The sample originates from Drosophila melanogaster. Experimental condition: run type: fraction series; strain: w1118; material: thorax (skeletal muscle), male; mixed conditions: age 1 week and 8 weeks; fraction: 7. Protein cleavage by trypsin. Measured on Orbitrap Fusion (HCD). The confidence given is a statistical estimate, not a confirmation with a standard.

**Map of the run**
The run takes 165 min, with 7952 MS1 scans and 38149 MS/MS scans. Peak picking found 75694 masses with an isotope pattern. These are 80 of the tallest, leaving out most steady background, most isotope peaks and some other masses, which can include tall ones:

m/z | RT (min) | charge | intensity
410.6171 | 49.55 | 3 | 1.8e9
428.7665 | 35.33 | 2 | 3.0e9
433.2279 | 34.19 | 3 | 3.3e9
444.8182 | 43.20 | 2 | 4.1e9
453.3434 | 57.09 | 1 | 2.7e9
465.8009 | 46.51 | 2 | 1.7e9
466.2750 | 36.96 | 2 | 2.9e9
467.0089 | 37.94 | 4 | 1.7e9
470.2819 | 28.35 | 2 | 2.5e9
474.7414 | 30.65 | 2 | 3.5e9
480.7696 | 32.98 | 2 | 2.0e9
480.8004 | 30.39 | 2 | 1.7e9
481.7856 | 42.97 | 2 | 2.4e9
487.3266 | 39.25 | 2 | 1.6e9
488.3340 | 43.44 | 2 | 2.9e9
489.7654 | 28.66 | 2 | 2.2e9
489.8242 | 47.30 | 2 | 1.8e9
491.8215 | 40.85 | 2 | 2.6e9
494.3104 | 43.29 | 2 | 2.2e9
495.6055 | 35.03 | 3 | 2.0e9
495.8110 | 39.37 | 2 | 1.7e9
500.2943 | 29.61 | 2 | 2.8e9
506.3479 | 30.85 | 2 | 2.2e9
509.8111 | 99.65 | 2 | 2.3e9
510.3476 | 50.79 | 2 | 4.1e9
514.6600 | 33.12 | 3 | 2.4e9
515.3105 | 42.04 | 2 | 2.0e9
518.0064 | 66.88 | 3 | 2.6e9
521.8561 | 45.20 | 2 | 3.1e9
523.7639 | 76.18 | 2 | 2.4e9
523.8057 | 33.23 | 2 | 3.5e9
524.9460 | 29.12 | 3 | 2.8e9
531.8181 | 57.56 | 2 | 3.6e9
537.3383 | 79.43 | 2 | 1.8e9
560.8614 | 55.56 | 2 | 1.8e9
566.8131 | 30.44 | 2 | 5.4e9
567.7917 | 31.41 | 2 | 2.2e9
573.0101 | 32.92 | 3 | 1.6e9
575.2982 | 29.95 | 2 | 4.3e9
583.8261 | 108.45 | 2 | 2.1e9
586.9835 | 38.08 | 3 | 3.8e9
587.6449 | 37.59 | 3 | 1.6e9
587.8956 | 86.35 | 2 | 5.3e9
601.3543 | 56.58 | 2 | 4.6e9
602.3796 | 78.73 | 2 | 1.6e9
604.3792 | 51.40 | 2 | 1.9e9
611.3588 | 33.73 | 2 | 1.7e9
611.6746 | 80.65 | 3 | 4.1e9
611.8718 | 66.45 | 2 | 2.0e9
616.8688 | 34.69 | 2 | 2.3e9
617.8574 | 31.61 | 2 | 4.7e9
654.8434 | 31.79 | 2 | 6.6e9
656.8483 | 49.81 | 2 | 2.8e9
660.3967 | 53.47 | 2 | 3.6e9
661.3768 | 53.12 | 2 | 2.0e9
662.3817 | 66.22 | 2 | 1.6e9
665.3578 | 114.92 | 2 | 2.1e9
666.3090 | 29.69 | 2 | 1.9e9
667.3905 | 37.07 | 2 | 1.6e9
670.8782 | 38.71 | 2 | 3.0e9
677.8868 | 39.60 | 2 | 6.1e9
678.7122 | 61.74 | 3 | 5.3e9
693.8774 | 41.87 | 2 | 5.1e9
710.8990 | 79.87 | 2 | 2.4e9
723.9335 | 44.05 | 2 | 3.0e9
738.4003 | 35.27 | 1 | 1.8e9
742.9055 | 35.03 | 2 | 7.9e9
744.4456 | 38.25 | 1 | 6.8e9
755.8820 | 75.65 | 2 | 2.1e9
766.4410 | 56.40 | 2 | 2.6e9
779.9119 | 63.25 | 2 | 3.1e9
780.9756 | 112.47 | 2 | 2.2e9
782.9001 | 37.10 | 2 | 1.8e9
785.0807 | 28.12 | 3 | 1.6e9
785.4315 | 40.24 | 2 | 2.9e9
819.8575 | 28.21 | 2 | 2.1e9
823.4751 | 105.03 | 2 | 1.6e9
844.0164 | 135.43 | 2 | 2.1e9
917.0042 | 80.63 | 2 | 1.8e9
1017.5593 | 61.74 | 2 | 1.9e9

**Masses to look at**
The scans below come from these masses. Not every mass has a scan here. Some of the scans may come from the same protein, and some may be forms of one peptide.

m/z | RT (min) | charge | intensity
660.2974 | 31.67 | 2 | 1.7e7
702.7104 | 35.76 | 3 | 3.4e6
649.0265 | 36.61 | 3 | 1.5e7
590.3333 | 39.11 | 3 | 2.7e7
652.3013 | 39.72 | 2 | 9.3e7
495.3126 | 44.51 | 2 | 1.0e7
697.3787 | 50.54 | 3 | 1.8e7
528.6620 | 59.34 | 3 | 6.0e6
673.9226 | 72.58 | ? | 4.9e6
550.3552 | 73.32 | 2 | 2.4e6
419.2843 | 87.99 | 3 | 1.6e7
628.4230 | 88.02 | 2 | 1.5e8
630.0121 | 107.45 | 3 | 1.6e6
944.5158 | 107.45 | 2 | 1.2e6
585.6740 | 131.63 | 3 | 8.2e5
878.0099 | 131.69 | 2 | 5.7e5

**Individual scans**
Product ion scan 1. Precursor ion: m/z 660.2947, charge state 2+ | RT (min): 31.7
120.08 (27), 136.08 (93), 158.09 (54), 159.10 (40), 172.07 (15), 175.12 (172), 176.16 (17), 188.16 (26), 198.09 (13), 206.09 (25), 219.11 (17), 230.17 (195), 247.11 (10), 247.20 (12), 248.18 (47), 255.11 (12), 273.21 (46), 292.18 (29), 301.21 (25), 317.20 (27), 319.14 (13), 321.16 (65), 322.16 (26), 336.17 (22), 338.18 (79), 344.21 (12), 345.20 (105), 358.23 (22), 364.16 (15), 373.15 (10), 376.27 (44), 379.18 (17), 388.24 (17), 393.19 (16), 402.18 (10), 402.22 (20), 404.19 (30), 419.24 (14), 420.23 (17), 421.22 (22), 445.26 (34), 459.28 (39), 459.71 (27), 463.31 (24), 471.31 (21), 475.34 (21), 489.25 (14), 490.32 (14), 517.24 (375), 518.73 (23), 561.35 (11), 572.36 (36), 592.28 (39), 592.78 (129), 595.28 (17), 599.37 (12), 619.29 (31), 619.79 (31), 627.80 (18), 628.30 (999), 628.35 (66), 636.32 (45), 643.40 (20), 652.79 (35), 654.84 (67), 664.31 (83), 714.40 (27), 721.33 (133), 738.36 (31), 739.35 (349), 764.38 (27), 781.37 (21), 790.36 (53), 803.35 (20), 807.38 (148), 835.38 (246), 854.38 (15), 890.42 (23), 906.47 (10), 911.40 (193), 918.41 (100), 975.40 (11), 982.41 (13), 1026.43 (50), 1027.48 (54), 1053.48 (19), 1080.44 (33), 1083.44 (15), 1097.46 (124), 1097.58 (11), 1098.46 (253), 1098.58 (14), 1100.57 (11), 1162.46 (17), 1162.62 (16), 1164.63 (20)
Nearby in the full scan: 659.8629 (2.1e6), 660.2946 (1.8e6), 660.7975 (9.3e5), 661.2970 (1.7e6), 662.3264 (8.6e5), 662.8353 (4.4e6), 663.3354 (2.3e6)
Candidate sequences:
- (+229.16)-DGDFGNM(+15.99)YR, 0.90
Ion assignments:
- 175.12: y1
- 338.18: y2
- 803.35: y6
- 402.18: y6(2+)
- 975.40: y8
- 345.20: b1
- 402.22: b2
- 517.24: b3
- 664.31: b4
- 721.33: b5
- 835.38: b6
- 982.41: b7
- 158.09: y1-NH3
- 321.16: y2-NH3
- 421.22: y3-CH4SO
- 592.28: y5-CH4SO
- 739.35: y6-CH4SO
- 854.38: y7-CH4SO
- 911.40: y8-CH4SO
- 918.41: b7-CH4SO
- 317.20: a1
- 489.25: a3
- 636.32: a4
- 807.38: a6
- 628.30: p-CH4SO(2+)
- 319.14: internal FGN
- 120.08: immonium F
- 136.08: immonium Y
- 230.17: tag ion

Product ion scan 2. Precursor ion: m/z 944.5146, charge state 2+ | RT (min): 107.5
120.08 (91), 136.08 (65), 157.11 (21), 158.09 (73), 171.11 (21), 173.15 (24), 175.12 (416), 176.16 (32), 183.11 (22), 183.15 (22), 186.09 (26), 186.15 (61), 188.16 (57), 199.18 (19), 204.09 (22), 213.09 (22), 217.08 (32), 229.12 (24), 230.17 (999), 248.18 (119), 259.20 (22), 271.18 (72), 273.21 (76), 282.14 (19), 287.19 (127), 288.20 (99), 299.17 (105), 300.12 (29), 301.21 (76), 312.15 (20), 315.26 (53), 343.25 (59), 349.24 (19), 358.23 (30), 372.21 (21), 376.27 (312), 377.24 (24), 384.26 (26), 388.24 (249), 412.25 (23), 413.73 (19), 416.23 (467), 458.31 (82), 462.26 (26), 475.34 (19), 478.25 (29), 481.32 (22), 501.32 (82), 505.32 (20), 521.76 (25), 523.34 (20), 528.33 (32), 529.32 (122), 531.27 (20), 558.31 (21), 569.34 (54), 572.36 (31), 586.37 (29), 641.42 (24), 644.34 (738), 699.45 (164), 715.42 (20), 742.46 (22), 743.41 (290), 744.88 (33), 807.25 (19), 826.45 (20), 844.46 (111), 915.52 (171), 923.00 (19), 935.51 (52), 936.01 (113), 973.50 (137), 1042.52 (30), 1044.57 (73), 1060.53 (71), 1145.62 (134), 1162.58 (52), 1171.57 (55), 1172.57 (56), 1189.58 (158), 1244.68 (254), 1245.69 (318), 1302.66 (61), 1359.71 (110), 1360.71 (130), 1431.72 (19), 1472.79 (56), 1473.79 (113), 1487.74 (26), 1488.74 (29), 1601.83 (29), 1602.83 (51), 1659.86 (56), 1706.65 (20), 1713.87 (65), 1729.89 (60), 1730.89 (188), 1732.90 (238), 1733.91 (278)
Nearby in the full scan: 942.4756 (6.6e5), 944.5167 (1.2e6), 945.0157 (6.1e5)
Candidate sequences:
- (+229.16)-GEIDVTESELQGLLR, 0.99
Ion assignments:
- 175.12: y1
- 288.20: y2
- 458.31: y4
- 586.37: y5
- 699.45: y6
- 915.52: y8
- 1044.57: y9
- 1145.62: y10
- 1244.68: y11
- 1359.71: y12
- 1472.79: y13
- 1601.83: y14
- 287.19: b1
- 416.23: b2
- 529.32: b3
- 644.34: b4
- 743.41: b5
- 844.46: b6
- 973.50: b7
- 1060.53: b8
- 1189.58: b9
- 1302.66: b10
- 1487.74: b12
- 157.11: y1-H2O
- 158.09: y1-NH3
- 271.18: y2-NH3
- 384.26: y3-NH3
- 569.34: y5-NH3
- 826.45: b6-H2O
- 1042.52: b8-H2O
- 1171.57: b9-H2O
- 259.20: a1
- 388.24: a2
- 501.32: a3
- 715.42: a5
- 935.51: p-H2O(2+)
- 171.11: internal GL
- 186.09: internal QG
- 217.08: internal ES
- 229.12: internal ID
- 299.17: internal LQG
- 412.25: internal LQGL
- 230.17: tag ion
- 936.01: p-H2O(2+)+i
- 1172.57: b9-H2O+i
- 1245.69: y11+i
- 1360.71: y12+i
- 1488.74: b12+i
- 1602.83: y14+i

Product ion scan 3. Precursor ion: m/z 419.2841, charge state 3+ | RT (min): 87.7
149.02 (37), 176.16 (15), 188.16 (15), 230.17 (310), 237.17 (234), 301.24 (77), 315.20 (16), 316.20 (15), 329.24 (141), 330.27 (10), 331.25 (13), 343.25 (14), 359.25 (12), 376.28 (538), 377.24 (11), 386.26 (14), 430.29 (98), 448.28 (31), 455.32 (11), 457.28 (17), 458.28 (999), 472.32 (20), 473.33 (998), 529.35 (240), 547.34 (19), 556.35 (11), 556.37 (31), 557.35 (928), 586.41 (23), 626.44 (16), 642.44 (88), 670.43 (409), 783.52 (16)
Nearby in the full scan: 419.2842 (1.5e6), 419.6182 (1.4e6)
Candidate sequences:
- (+229.16)-VEVLLPK(+229.16), 0.99
Ion assignments:
- 376.28: y1
- 473.33: y2
- 237.17: y2(2+)
- 586.41: y3
- 329.24: b1
- 458.28: b2
- 557.35: b3
- 670.43: b4
- 783.52: b5
- 359.25: y1-NH3
- 455.32: y2-H2O
- 301.24: a1
- 430.29: a2
- 529.35: a3
- 642.44: a4
- 230.17: tag ion

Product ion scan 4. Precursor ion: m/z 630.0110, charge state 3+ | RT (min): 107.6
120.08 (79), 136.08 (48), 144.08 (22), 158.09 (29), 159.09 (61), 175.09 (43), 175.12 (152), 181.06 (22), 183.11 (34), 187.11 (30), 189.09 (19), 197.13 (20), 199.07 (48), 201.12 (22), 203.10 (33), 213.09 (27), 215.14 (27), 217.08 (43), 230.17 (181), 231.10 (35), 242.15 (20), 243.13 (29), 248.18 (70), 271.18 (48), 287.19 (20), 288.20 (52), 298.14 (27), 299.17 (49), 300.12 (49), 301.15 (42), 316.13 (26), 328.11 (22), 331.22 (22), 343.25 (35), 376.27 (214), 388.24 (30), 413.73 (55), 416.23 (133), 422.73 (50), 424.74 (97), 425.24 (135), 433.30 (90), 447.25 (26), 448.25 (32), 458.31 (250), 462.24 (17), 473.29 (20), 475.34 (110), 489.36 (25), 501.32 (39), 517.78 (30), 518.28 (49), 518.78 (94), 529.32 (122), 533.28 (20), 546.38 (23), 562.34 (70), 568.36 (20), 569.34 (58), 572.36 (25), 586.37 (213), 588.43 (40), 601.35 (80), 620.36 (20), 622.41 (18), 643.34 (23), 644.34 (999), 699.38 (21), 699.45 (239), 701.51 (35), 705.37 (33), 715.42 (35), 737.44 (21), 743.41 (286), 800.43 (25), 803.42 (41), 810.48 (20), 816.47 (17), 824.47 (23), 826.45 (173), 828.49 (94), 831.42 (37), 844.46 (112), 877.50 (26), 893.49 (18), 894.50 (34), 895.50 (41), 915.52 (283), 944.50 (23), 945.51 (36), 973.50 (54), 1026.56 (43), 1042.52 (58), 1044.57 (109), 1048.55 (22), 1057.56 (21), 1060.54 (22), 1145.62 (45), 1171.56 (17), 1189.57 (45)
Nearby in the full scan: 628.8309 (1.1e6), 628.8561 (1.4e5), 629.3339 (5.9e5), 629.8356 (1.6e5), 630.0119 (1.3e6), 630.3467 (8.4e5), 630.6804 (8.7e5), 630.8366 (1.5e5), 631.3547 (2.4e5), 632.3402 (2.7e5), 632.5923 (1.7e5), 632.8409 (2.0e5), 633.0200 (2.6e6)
Same neutral mass as scan 2, in a different charge state and at about the same time. The peaks in common include scan 2's y1, y2, y4, y5, y6, y8, y9 and y10.
Candidate sequences:
- (+229.16)-GEIDVTESELQGLLR, 0.99
Ion assignments:
- 175.12: y1
- 288.20: y2
- 458.31: y4
- 586.37: y5
- 699.45: y6
- 828.49: y7
- 915.52: y8
- 1044.57: y9
- 1145.62: y10
- 287.19: b1
- 416.23: b2
- 529.32: b3
- 644.34: b4
- 743.41: b5
- 844.46: b6
- 973.50: b7
- 1060.54: b8
- 1189.57: b9
- 158.09: y1-NH3
- 271.18: y2-NH3
- 569.34: y5-NH3
- 810.48: y7-H2O
- 1026.56: y9-H2O
- 826.45: b6-H2O
- 1042.52: b8-H2O
- 1171.56: b9-H2O
- 388.24: a2
- 501.32: a3
- 715.42: a5
- 816.47: a6
- 945.51: a7
- 183.11: internal VT-H2O
- 189.09: internal ES-CO
- 199.07: internal ES-H2O
- 201.12: internal VT
- 203.10: internal TE-CO
- 213.09: internal TE-H2O
- 215.14: internal EI-CO
- 217.08: internal ES
- 231.10: internal TE
- 242.15: internal LQ
- 243.13: internal EI
- 299.17: internal LQG
- 230.17: tag ion

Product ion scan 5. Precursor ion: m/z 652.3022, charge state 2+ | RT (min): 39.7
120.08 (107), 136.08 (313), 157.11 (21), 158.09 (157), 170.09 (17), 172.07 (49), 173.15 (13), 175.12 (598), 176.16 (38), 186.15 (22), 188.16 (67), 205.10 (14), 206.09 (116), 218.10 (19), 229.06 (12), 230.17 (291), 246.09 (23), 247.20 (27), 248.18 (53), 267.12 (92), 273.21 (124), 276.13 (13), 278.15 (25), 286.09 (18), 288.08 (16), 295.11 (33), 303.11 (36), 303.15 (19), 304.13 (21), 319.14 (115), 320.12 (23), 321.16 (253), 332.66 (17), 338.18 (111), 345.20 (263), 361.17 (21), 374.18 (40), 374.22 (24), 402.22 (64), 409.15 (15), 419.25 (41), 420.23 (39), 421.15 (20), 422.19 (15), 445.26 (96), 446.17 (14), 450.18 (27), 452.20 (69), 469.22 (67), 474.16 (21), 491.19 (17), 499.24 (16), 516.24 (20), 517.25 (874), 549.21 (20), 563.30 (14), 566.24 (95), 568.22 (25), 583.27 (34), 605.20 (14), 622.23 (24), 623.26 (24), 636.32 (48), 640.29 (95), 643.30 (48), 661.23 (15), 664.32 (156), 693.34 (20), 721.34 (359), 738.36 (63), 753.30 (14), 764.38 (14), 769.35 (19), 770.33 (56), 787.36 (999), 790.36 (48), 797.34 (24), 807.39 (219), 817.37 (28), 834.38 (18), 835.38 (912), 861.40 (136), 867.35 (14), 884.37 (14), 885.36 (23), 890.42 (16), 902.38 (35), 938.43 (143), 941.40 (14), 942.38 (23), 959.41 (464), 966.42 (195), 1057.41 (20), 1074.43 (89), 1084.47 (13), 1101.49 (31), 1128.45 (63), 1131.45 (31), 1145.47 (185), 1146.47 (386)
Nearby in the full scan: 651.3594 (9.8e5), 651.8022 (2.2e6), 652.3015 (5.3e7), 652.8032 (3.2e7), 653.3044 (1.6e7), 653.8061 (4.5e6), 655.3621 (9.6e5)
Relative to scan 1, the neutral mass is about 15.99 Da lighter. Recurring here: that scan's b1, b2, b3, b4, b5, b6, y1 and y2. Shifted by that mass: scan 1's b7 to 966.42, y6 to 787.36, y8 to 959.41.
Candidate sequences:
- (+229.16)-DGDFGNMYR, 0.99
Ion assignments:
- 175.12: y1
- 338.18: y2
- 469.22: y3
- 583.27: y4
- 640.29: y5
- 787.36: y6
- 902.38: y7
- 959.41: y8
- 345.20: b1
- 402.22: b2
- 517.25: b3
- 664.32: b4
- 721.34: b5
- 835.38: b6
- 966.42: b7
- 157.11: y1-H2O
- 158.09: y1-NH3
- 321.16: y2-NH3
- 452.20: y3-NH3
- 566.24: y4-NH3
- 623.26: y5-NH3
- 770.33: y6-NH3
- 884.37: y7-H2O
- 885.36: y7-NH3
- 941.40: y8-H2O
- 942.38: y8-NH3
- 499.24: b3-H2O
- 817.37: b6-H2O
- 374.22: a2
- 636.32: a4
- 693.34: a5
- 807.39: a6
- 938.43: a7
- 643.30: p-H2O(2+)
- 172.07: internal GN
- 205.10: internal FG
- 218.10: internal NM-CO
- 246.09: internal NM
- 267.12: internal MY-CO
- 295.11: internal MY
- 303.11: internal GNM
- 319.14: internal FGN
- 320.12: internal GDF
- 409.15: internal NMY
- 450.18: internal FGNM
- 120.08: immonium F
- 136.08: immonium Y
- 230.17: tag ion

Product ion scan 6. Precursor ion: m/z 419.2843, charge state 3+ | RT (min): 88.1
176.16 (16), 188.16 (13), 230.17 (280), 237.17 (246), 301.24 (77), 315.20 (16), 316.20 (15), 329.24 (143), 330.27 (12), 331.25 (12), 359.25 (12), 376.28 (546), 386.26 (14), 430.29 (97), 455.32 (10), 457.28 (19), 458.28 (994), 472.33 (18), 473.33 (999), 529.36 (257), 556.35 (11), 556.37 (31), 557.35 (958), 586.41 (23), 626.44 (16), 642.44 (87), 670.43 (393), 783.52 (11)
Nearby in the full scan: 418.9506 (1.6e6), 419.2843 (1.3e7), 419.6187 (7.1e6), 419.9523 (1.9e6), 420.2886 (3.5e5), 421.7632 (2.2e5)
Same precursor as scan 3 and at about the same time. Recurring here: that scan's b2, b3, b4, b5, y1, y2, y2(2+) and y3.
Candidate sequences:
- (+229.16)-VEVLLPK(+229.16), 0.99
Ion assignments:
- 376.28: y1
- 473.33: y2
- 237.17: y2(2+)
- 586.41: y3
- 329.24: b1
- 458.28: b2
- 557.35: b3
- 670.43: b4
- 783.52: b5
- 359.25: y1-NH3
- 455.32: y2-H2O
- 301.24: a1
- 430.29: a2
- 529.36: a3
- 642.44: a4
- 230.17: tag ion

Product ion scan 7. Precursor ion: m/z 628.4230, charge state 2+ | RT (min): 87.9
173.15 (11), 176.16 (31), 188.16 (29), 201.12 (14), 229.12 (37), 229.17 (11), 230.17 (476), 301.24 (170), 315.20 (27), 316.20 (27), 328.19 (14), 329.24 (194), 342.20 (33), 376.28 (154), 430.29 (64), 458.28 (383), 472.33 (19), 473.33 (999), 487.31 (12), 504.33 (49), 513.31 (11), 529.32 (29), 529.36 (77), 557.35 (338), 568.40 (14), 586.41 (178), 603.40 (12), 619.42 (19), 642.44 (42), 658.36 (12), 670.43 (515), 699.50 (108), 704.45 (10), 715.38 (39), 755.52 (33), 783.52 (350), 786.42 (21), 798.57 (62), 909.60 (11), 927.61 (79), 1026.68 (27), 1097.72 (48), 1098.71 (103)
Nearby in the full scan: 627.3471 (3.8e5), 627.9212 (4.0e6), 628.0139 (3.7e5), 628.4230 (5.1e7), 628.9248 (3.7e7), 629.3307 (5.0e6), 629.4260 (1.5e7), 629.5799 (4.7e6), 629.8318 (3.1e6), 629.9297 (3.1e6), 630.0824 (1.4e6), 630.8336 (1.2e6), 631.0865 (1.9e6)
Same neutral mass as scan 6, at another charge and at about the same time. Shared peaks include that scan's b1, b2, b3, b4, b5, y1, y2 and y3.
Candidate sequences:
- (+229.16)-VEVLLPK(+229.16), 0.99
Ion assignments:
- 376.28: y1
- 473.33: y2
- 586.41: y3
- 699.50: y4
- 798.57: y5
- 927.61: y6
- 329.24: b1
- 458.28: b2
- 557.35: b3
- 670.43: b4
- 783.52: b5
- 568.40: y3-H2O
- 909.60: y6-H2O
- 301.24: a1
- 430.29: a2
- 529.36: a3
- 642.44: a4
- 755.52: a5
- 619.42: p-H2O(2+)
- 201.12: internal EV-CO
- 229.12: internal EV
- 342.20: internal EVL
- 230.17: tag ion

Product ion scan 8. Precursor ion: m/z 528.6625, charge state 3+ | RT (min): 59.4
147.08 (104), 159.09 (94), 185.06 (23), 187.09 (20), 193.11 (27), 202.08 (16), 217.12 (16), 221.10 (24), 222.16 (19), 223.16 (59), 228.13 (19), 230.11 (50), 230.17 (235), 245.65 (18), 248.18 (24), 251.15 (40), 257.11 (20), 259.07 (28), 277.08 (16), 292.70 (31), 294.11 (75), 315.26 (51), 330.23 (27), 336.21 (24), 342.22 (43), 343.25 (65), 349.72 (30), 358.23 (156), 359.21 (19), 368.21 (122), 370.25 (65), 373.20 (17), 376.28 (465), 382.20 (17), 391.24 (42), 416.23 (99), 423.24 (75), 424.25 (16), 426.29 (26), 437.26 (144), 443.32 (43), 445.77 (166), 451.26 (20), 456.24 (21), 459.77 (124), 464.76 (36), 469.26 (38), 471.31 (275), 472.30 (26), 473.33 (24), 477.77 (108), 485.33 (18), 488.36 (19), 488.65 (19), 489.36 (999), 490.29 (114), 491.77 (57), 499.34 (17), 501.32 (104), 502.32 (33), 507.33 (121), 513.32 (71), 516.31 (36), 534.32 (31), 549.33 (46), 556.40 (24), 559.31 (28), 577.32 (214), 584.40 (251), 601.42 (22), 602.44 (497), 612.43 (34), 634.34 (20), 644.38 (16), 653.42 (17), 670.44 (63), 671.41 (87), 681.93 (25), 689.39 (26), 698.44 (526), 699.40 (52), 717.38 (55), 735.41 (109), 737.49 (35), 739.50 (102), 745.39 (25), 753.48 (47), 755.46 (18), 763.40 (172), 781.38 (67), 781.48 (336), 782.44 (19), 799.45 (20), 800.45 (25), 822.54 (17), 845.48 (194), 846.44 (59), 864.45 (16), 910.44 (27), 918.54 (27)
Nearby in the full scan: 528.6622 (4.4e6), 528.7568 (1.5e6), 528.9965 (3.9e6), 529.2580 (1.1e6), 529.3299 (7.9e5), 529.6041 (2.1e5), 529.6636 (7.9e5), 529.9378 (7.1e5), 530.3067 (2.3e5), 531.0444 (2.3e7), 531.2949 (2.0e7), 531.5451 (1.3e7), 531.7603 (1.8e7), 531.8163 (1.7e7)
Candidate sequences:
- (+229.16)-QILNM(+15.99)HIIK(+229.16), 0.99
Ion assignments:
- 376.28: y1
- 489.36: y2
- 602.44: y3
- 739.50: y4
- 370.25: y4(2+)
- 358.23: b1
- 471.31: b2
- 584.40: b3
- 698.44: b4
- 845.48: b5
- 491.77: b6(2+)
- 822.54: y5-CH4SO
- 781.48: b5-CH4SO
- 918.54: b6-CH4SO
- 330.23: a1
- 443.32: a2
- 556.40: a3
- 670.44: a4
- 507.33: p-CH4SO(3+)
- 223.16: internal HI-CO
- 228.13: internal LN
- 251.15: internal HI
- 230.17: tag ion

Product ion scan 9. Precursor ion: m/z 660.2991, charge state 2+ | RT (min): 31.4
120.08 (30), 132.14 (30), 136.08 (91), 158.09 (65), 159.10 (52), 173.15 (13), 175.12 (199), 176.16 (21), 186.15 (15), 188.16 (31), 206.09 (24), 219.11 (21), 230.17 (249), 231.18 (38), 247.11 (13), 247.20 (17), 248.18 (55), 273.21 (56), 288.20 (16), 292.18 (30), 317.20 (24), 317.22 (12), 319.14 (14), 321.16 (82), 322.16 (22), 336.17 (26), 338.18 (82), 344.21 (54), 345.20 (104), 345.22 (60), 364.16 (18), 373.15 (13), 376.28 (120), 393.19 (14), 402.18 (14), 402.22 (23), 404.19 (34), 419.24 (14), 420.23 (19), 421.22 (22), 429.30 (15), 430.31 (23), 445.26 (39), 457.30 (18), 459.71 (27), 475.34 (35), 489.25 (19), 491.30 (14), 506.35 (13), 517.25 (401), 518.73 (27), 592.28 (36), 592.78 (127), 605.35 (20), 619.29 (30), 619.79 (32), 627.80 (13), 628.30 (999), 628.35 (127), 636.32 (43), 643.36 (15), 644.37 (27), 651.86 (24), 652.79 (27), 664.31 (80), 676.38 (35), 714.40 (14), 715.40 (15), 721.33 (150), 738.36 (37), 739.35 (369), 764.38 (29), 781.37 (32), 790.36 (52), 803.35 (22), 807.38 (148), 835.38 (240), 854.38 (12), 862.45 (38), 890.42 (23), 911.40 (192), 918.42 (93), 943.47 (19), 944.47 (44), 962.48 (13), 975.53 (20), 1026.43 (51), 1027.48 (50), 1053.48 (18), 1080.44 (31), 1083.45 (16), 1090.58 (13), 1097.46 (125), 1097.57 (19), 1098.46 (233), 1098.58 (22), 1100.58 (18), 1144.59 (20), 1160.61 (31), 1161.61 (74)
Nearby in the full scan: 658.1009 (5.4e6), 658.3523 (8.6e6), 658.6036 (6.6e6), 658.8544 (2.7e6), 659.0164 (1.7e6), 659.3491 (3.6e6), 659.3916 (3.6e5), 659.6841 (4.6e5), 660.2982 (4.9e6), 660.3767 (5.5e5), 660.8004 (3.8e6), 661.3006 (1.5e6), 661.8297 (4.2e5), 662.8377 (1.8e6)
The same precursor as scan 1 and at about the same time. Recurring here: scan 1's b3, b4, b5, b6, y1, y2, y6 and y6(2+).
Candidate sequences:
- (+229.16)-DGDFGNM(+15.99)YR, 0.99
Ion assignments:
- 175.12: y1
- 338.18: y2
- 803.35: y6
- 402.18: y6(2+)
- 345.20: b1
- 402.22: b2
- 517.25: b3
- 664.31: b4
- 721.33: b5
- 835.38: b6
- 158.09: y1-NH3
- 321.16: y2-NH3
- 421.22: y3-CH4SO
- 592.28: y5-CH4SO
- 739.35: y6-CH4SO
- 854.38: y7-CH4SO
- 911.40: y8-CH4SO
- 918.42: b7-CH4SO
- 317.20: a1
- 489.25: a3
- 636.32: a4
- 807.38: a6
- 628.30: p-CH4SO(2+)
- 319.14: internal FGN
- 120.08: immonium F
- 136.08: immonium Y
- 230.17: tag ion

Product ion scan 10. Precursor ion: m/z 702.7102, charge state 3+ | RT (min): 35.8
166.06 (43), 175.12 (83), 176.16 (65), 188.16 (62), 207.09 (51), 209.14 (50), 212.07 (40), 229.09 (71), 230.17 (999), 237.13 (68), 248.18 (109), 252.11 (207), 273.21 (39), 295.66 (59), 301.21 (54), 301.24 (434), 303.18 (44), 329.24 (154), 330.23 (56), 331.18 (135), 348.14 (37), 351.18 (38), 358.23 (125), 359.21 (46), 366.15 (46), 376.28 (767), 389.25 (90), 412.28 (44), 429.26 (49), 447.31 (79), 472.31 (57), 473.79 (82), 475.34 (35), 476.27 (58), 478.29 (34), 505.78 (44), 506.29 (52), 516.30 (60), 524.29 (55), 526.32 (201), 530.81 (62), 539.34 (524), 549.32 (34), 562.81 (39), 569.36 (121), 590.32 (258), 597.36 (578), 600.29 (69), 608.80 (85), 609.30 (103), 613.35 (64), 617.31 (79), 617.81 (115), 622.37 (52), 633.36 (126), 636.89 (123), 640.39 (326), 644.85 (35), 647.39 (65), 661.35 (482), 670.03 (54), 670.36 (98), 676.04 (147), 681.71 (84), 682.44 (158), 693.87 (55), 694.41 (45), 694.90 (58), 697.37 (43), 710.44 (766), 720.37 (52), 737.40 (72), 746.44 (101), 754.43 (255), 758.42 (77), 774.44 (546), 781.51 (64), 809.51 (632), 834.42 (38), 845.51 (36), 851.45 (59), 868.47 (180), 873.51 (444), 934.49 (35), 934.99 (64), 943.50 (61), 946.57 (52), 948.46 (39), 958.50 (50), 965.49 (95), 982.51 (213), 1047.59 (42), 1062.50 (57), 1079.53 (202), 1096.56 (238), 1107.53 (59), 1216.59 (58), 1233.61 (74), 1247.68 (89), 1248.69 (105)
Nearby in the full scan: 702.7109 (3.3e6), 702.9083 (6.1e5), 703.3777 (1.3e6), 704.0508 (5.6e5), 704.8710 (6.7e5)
Candidate sequences:
- (+229.16)-VM(+15.99)NAIVHNNNNTYK(+229.16), 0.99
Ion assignments:
- 376.28: y1
- 539.34: y2
- 640.39: y3
- 754.43: y4
- 868.47: y5
- 982.51: y6
- 1096.56: y7
- 1233.61: y8
- 617.31: y8(2+)
- 329.24: b1
- 476.27: b2
- 590.32: b3
- 661.35: b4
- 774.44: b5
- 873.51: b6
- 505.78: b7(2+)
- 562.81: b8(2+)
- 622.37: y3-H2O
- 737.40: y4-NH3
- 851.45: y5-NH3
- 965.49: y6-NH3
- 1079.53: y7-NH3
- 1216.59: y8-NH3
- 608.80: y8-NH3(2+)
- 412.28: b2-CH4SO
- 526.32: b3-CH4SO
- 597.36: b4-CH4SO
- 710.44: b5-CH4SO
- 809.51: b6-CH4SO
- 946.57: b7-CH4SO
- 301.24: a1
- 633.36: a4
- 746.44: a5
- 845.51: a6
- 209.14: internal VH-CO
- 229.09: internal NN
- 237.13: internal VH
- 252.11: internal HN
- 351.18: internal VHN
- 366.15: internal HNN
- 230.17: tag ion
- 506.29: b7(2+)+i
- 609.30: y8-NH3(2+)+i
- 617.81: y8(2+)+i

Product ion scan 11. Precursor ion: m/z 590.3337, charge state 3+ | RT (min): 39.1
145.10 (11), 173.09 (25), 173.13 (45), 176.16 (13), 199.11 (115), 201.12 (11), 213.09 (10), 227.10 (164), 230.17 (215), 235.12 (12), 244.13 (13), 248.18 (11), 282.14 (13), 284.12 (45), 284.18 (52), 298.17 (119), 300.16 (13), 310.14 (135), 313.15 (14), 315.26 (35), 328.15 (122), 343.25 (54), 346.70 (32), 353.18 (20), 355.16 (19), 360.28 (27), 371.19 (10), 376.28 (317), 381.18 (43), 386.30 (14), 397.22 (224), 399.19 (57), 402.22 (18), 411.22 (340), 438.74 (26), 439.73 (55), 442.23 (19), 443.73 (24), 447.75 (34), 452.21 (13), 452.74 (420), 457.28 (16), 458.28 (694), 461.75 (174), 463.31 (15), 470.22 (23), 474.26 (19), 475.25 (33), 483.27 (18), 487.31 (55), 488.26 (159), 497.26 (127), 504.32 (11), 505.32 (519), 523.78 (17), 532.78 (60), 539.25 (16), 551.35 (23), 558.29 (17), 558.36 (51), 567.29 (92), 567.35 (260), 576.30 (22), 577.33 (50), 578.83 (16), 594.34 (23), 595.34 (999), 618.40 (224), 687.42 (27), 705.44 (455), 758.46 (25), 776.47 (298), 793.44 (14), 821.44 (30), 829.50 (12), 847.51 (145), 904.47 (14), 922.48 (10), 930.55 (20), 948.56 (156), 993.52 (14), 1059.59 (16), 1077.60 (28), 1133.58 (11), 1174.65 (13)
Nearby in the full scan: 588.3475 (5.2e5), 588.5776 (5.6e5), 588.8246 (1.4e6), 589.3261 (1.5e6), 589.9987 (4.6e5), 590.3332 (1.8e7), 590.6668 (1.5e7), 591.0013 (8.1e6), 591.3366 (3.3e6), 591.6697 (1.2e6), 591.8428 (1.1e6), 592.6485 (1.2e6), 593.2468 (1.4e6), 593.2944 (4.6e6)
Candidate sequences:
- (+229.16)-IDHPETAASIEK(+229.16), 0.99
Ion assignments:
- 376.28: y1
- 505.32: y2
- 618.40: y3
- 705.44: y4
- 776.47: y5
- 847.51: y6
- 948.56: y7
- 1077.60: y8
- 1174.65: y9
- 343.25: b1
- 458.28: b2
- 595.34: b3
- 298.17: b3(2+)
- 346.70: b4(2+)
- 821.44: b5
- 411.22: b5(2+)
- 922.48: b6
- 461.75: b6(2+)
- 993.52: b7
- 497.26: b7(2+)
- 532.78: b8(2+)
- 576.30: b9(2+)
- 487.31: y2-H2O
- 687.42: y4-H2O
- 758.46: y5-H2O
- 829.50: y6-H2O
- 930.55: y7-H2O
- 1059.59: y8-H2O
- 578.83: y9-H2O(2+)
- 577.33: b3-H2O
- 402.22: b5-H2O(2+)
- 904.47: b6-H2O
- 452.74: b6-H2O(2+)
- 488.26: b7-H2O(2+)
- 523.78: b8-H2O(2+)
- 1133.58: b9-H2O
- 567.29: b9-H2O(2+)
- 315.26: a1
- 567.35: a3
- 793.44: a5
- 145.10: internal TA-CO
- 173.09: internal TA
- 173.13: internal SI-CO
- 199.11: internal PE-CO
- 201.12: internal SI
- 227.10: internal PE
- 235.12: internal HP
- 244.13: internal TAA
- 310.14: internal PET-H2O
- 328.15: internal PET
- 399.19: internal PETA
- 470.22: internal PETAA
- 230.17: tag ion

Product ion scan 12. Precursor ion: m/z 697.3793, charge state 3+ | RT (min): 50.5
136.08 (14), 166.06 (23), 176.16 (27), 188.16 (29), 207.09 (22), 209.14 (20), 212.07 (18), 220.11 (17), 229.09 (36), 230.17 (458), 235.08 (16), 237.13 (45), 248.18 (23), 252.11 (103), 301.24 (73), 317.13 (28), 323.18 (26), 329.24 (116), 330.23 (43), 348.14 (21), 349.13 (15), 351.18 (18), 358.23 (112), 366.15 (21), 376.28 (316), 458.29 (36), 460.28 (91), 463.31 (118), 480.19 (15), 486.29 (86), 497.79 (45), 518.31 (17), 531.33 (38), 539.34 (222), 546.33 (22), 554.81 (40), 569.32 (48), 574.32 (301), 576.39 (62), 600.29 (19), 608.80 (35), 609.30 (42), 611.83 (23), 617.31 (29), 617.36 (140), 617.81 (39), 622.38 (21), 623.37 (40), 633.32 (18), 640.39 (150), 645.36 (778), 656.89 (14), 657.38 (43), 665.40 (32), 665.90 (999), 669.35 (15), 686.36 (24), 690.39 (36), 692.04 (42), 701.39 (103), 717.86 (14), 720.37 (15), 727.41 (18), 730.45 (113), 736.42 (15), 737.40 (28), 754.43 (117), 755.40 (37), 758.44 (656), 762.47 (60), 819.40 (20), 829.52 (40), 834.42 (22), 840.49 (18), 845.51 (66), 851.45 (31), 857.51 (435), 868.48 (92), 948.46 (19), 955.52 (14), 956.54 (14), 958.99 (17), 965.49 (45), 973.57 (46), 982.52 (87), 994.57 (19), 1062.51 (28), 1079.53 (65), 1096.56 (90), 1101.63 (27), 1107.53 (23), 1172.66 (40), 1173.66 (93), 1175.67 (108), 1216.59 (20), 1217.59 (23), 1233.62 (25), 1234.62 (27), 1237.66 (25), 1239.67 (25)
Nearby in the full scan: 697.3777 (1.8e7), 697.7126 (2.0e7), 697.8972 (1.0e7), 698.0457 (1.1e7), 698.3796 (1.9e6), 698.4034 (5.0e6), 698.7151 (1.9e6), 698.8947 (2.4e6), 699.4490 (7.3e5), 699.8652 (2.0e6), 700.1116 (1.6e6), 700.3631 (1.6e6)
Against scan 10, the neutral mass is about 15.99 Da lighter. The peaks in common include that scan's y2, y3, y4, y5, y6, y7, y8 and y8(2+). Shifted by that mass: scan 10's b2 to 460.28, b3 to 574.32, b4 to 645.36, b5 to 758.44, b6 to 857.51.
Candidate sequences:
- (+229.16)-VMNAIVHNNNNTYK(+229.16), 0.99
Ion assignments:
- 376.28: y1
- 539.34: y2
- 640.39: y3
- 754.43: y4
- 868.48: y5
- 982.52: y6
- 1096.56: y7
- 1233.62: y8
- 617.31: y8(2+)
- 329.24: b1
- 460.28: b2
- 574.32: b3
- 645.36: b4
- 758.44: b5
- 857.51: b6
- 994.57: b7
- 497.79: b7(2+)
- 554.81: b8(2+)
- 611.83: b9(2+)
- 622.38: y3-H2O
- 736.42: y4-H2O
- 737.40: y4-NH3
- 851.45: y5-NH3
- 965.49: y6-NH3
- 1079.53: y7-NH3
- 1216.59: y8-NH3
- 608.80: y8-NH3(2+)
- 840.49: b6-NH3
- 301.24: a1
- 546.33: a3
- 617.36: a4
- 730.45: a5
- 829.52: a6
- 209.14: internal VH-CO
- 229.09: internal NN
- 237.13: internal VH
- 252.11: internal HN
- 317.13: internal MNA
- 351.18: internal VHN
- 366.15: internal HNN
- 480.19: internal HNNN
- 136.08: immonium Y
- 230.17: tag ion
- 609.30: y8-NH3(2+)+i
- 617.81: y8(2+)+i
- 1217.59: y8-NH3+i
- 1234.62: y8+i

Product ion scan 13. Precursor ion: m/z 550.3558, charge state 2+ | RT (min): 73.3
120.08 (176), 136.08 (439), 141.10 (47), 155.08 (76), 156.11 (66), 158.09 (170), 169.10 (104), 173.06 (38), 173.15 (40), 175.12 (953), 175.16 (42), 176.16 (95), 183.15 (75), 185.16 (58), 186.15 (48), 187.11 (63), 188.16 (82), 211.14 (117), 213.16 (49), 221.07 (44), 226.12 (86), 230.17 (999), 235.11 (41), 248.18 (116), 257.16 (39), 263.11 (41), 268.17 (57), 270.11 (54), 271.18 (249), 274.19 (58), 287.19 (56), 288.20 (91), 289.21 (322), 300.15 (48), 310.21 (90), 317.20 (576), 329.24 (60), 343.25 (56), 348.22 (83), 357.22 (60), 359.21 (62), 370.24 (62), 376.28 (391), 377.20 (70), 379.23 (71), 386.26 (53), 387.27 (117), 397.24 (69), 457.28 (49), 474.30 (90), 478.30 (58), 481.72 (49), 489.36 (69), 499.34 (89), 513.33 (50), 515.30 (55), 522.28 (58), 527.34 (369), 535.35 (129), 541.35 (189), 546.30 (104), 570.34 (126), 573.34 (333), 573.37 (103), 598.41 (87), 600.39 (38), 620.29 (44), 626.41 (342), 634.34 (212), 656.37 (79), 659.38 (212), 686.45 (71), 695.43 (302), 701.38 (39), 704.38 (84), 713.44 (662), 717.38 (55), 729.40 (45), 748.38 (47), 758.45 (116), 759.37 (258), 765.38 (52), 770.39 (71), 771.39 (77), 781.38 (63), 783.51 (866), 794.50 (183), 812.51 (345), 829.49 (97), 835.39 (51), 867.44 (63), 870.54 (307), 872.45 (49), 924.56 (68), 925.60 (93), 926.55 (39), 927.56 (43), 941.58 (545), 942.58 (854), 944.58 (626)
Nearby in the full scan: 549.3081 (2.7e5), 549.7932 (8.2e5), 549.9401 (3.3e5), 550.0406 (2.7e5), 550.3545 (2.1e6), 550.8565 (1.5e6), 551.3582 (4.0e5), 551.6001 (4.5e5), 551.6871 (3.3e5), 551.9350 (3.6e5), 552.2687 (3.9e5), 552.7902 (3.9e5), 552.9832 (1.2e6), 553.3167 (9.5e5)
Candidate sequences:
- (+229.16)-SPLVSVLR, 0.99
Ion assignments:
- 175.12: y1
- 288.20: y2
- 387.27: y3
- 474.30: y4
- 573.37: y5
- 287.19: y5(2+)
- 686.45: y6
- 783.51: y7
- 317.20: b1
- 527.34: b3
- 626.41: b4
- 713.44: b5
- 812.51: b6
- 925.60: b7
- 158.09: y1-NH3
- 271.18: y2-NH3
- 370.24: y3-NH3
- 457.28: y4-NH3
- 695.43: b5-H2O
- 794.50: b6-H2O
- 289.21: a1
- 386.26: a2
- 499.34: a3
- 598.41: a4
- 541.35: p-H2O(2+)
- 169.10: internal VS-H2O
- 183.15: internal PL-CO
- 185.16: internal LV-CO
- 187.11: internal VS
- 211.14: internal PL
- 213.16: internal LV
- 310.21: internal PLV
- 397.24: internal PLVS
- 230.17: tag ion

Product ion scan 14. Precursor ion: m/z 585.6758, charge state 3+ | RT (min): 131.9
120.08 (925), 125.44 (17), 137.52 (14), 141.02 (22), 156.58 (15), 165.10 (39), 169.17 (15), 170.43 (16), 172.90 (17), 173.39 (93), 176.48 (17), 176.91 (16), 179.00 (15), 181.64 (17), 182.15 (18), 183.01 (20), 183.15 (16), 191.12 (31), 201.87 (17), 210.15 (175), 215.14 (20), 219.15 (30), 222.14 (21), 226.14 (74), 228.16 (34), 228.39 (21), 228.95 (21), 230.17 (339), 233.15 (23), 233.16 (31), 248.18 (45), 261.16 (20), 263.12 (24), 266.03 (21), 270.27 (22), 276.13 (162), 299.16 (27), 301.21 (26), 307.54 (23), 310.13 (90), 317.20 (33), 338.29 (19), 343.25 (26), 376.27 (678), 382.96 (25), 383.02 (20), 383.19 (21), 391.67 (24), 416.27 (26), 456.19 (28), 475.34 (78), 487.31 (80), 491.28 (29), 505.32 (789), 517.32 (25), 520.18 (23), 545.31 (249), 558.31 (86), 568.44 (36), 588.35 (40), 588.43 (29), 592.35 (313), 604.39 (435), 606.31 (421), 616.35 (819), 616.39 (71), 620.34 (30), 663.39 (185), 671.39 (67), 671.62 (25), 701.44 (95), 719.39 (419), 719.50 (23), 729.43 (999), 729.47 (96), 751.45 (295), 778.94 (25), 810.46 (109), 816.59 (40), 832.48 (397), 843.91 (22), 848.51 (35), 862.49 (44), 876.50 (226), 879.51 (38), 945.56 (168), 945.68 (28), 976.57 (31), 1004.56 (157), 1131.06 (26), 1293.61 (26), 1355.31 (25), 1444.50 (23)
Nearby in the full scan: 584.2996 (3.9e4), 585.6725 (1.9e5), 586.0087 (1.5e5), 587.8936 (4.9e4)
Candidate sequences:
- (+229.16)-SVEALFQFVEK(+229.16), 0.99
Ion assignments:
- 376.27: y1
- 505.32: y2
- 604.39: y3
- 751.45: y4
- 879.51: y5
- 317.20: b1
- 416.27: b2
- 545.31: b3
- 616.35: b4
- 729.43: b5
- 876.50: b6
- 1004.56: b7
- 487.31: y2-H2O
- 862.49: y5-NH3
- 517.32: a3
- 588.35: a4
- 701.44: a5
- 848.51: a6
- 976.57: a7
- 233.16: internal LF-CO
- 261.16: internal LF
- 276.13: internal FQ
- 120.08: immonium F
- 230.17: tag ion

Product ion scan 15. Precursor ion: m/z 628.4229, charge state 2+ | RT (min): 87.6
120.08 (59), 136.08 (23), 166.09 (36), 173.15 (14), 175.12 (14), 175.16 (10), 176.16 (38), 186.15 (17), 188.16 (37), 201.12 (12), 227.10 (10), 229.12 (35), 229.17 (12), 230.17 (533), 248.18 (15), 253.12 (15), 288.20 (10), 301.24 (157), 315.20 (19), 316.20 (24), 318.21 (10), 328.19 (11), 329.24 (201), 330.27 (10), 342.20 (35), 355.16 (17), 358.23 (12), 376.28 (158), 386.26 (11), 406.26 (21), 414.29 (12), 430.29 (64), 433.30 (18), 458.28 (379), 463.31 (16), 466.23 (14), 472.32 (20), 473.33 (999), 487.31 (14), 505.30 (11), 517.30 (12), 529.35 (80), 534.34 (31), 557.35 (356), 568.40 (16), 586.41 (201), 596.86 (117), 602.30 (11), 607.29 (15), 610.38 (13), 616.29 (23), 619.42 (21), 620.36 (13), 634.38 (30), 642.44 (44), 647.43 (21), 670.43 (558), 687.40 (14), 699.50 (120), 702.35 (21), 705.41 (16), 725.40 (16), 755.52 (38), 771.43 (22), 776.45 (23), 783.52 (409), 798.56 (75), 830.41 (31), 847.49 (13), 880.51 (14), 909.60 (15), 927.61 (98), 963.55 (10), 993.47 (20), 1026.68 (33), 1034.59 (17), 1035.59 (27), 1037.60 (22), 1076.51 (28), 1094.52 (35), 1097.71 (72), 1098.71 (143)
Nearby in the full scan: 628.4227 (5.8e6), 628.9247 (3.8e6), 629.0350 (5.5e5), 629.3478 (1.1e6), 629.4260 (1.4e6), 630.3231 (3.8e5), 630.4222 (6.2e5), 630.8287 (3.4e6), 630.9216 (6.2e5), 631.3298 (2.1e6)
Same neutral mass as scan 6, at another charge and at about the same time. The peaks in common include scan 6's b1, b2, b3, b4, b5, y1, y2 and y3.
Candidate sequences:
- (+229.16)-VEVLLPK(+229.16), 0.99
Ion assignments:
- 376.28: y1
- 473.33: y2
- 586.41: y3
- 699.50: y4
- 798.56: y5
- 927.61: y6
- 329.24: b1
- 458.28: b2
- 557.35: b3
- 670.43: b4
- 783.52: b5
- 568.40: y3-H2O
- 909.60: y6-H2O
- 301.24: a1
- 430.29: a2
- 529.35: a3
- 642.44: a4
- 755.52: a5
- 619.42: p-H2O(2+)
- 201.12: internal EV-CO
- 229.12: internal EV
- 342.20: internal EVL
- 230.17: tag ion
Probable second peptide in the scan: (+229.16)-QFLSAAQSVDFSK(+229.16) (3+, m/z 629.35): y2 463.31, b2 505.30, y3 610.38, b4 705.41, y4 725.40, b5 776.45, b6 847.49

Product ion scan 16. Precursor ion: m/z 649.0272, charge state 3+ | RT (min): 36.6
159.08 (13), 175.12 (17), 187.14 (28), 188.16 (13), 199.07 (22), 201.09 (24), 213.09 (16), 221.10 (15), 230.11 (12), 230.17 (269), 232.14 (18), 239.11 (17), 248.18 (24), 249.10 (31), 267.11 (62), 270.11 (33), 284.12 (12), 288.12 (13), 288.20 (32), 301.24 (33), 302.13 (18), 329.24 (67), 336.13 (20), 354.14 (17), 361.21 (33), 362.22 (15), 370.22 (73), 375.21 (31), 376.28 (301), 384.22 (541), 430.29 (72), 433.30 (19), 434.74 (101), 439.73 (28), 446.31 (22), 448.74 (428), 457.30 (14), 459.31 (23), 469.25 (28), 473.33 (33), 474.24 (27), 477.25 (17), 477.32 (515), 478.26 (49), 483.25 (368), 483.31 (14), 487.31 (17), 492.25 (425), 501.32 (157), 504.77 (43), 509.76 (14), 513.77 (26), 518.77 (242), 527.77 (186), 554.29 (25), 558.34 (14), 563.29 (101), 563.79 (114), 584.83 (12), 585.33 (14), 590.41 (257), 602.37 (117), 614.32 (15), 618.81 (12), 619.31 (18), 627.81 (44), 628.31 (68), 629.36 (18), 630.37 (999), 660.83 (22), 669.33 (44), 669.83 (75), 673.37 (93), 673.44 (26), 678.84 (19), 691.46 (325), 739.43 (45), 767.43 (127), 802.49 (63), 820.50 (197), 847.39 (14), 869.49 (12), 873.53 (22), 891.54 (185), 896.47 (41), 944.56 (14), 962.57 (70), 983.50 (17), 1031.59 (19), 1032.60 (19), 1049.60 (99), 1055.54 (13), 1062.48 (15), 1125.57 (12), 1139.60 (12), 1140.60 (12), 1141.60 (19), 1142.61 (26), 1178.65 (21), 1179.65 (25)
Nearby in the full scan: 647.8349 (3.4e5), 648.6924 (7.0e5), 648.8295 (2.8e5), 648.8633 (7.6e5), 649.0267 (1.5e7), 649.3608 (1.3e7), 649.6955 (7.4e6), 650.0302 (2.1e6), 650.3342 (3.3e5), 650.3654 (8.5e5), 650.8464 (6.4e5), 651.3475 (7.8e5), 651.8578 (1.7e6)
Candidate sequences:
- (+229.16)-VTAEHESAAETLTK(+229.16), 0.99
Ion assignments:
- 376.28: y1
- 477.32: y2
- 590.41: y3
- 691.46: y4
- 820.50: y5
- 891.54: y6
- 962.57: y7
- 1049.60: y8
- 1178.65: y9
- 329.24: b1
- 430.29: b2
- 501.32: b3
- 630.37: b4
- 767.43: b5
- 384.22: b5(2+)
- 896.47: b6
- 448.74: b6(2+)
- 983.50: b7
- 492.25: b7(2+)
- 527.77: b8(2+)
- 1125.57: b9
- 563.29: b9(2+)
- 627.81: b10(2+)
- 459.31: y2-H2O
- 673.44: y4-H2O
- 802.49: y5-H2O
- 873.53: y6-H2O
- 944.56: y7-H2O
- 1031.59: y8-H2O
- 483.31: b3-H2O
- 375.21: b5-H2O(2+)
- 439.73: b6-H2O(2+)
- 483.25: b7-H2O(2+)
- 518.77: b8-H2O(2+)
- 554.29: b9-H2O(2+)
- 618.81: b10-H2O(2+)
- 669.33: b11-H2O(2+)
- 301.24: a1
- 473.33: a3
- 602.37: a4
- 739.43: a5
- 159.08: internal SA
- 201.09: internal AE
- 230.11: internal SAA
- 239.11: internal EH-CO
- 249.10: internal EH-H2O
- 267.11: internal EH
- 270.11: internal ESA-H2O
- 284.12: internal TAE-H2O
- 288.12: internal ESA
- 302.13: internal TAE
- 336.13: internal HES-H2O
- 354.14: internal HES
- 230.17: tag ion
- 563.79: b9(2+)+i
- 619.31: b10-H2O(2+)+i
- 1032.60: y8-H2O+i
- 1179.65: y9+i

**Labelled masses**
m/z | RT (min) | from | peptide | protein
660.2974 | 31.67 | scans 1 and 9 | (+229.16)-DGDFGNM(+15.99)YR | Spn43Ab
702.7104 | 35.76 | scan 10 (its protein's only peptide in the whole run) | (+229.16)-VM(+15.99)NAIVHNNNNTYK(+229.16) | GIP (rests on one peptide)
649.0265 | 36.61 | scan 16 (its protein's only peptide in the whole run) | (+229.16)-VTAEHESAAETLTK(+229.16) | nwk (or a close relative) (rests on one peptide)
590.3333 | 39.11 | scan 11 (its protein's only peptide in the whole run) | (+229.16)-IDHPETAASIEK(+229.16) | Zpr1 (rests on one peptide)
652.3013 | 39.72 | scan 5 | (+229.16)-DGDFGNMYR | Spn43Ab
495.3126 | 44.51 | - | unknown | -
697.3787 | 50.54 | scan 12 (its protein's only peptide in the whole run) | (+229.16)-VMNAIVHNNNNTYK(+229.16) | GIP (rests on one peptide)
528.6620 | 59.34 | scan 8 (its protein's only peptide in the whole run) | (+229.16)-QILNM(+15.99)HIIK(+229.16) | Fas1 (rests on one peptide)
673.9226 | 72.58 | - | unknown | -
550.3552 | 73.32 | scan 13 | (+229.16)-SPLVSVLR | Uncharacterized protein, isoform C (A8DY97)
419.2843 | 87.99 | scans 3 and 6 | (+229.16)-VEVLLPK(+229.16) | Spn43Ab
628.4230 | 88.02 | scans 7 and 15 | (+229.16)-VEVLLPK(+229.16) | Spn43Ab
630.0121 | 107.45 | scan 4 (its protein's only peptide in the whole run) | (+229.16)-GEIDVTESELQGLLR | psq (rests on one peptide)
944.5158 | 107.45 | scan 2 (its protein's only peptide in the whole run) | (+229.16)-GEIDVTESELQGLLR | psq (rests on one peptide)
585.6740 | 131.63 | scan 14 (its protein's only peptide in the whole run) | (+229.16)-SVEALFQFVEK(+229.16) | MIP10555p (Q9VI96) (rests on one peptide)
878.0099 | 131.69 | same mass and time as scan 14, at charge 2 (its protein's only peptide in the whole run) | (+229.16)-SVEALFQFVEK(+229.16) | MIP10555p (Q9VI96) (rests on one peptide)

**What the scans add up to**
- Scans 1, 3, 5, 6, 7, 9 and 15: 2 peptides of Serpin, putative (Spn43Ab, Q9U5W8). These scans cover residues 284-290 and 315-323 of its 393 residues.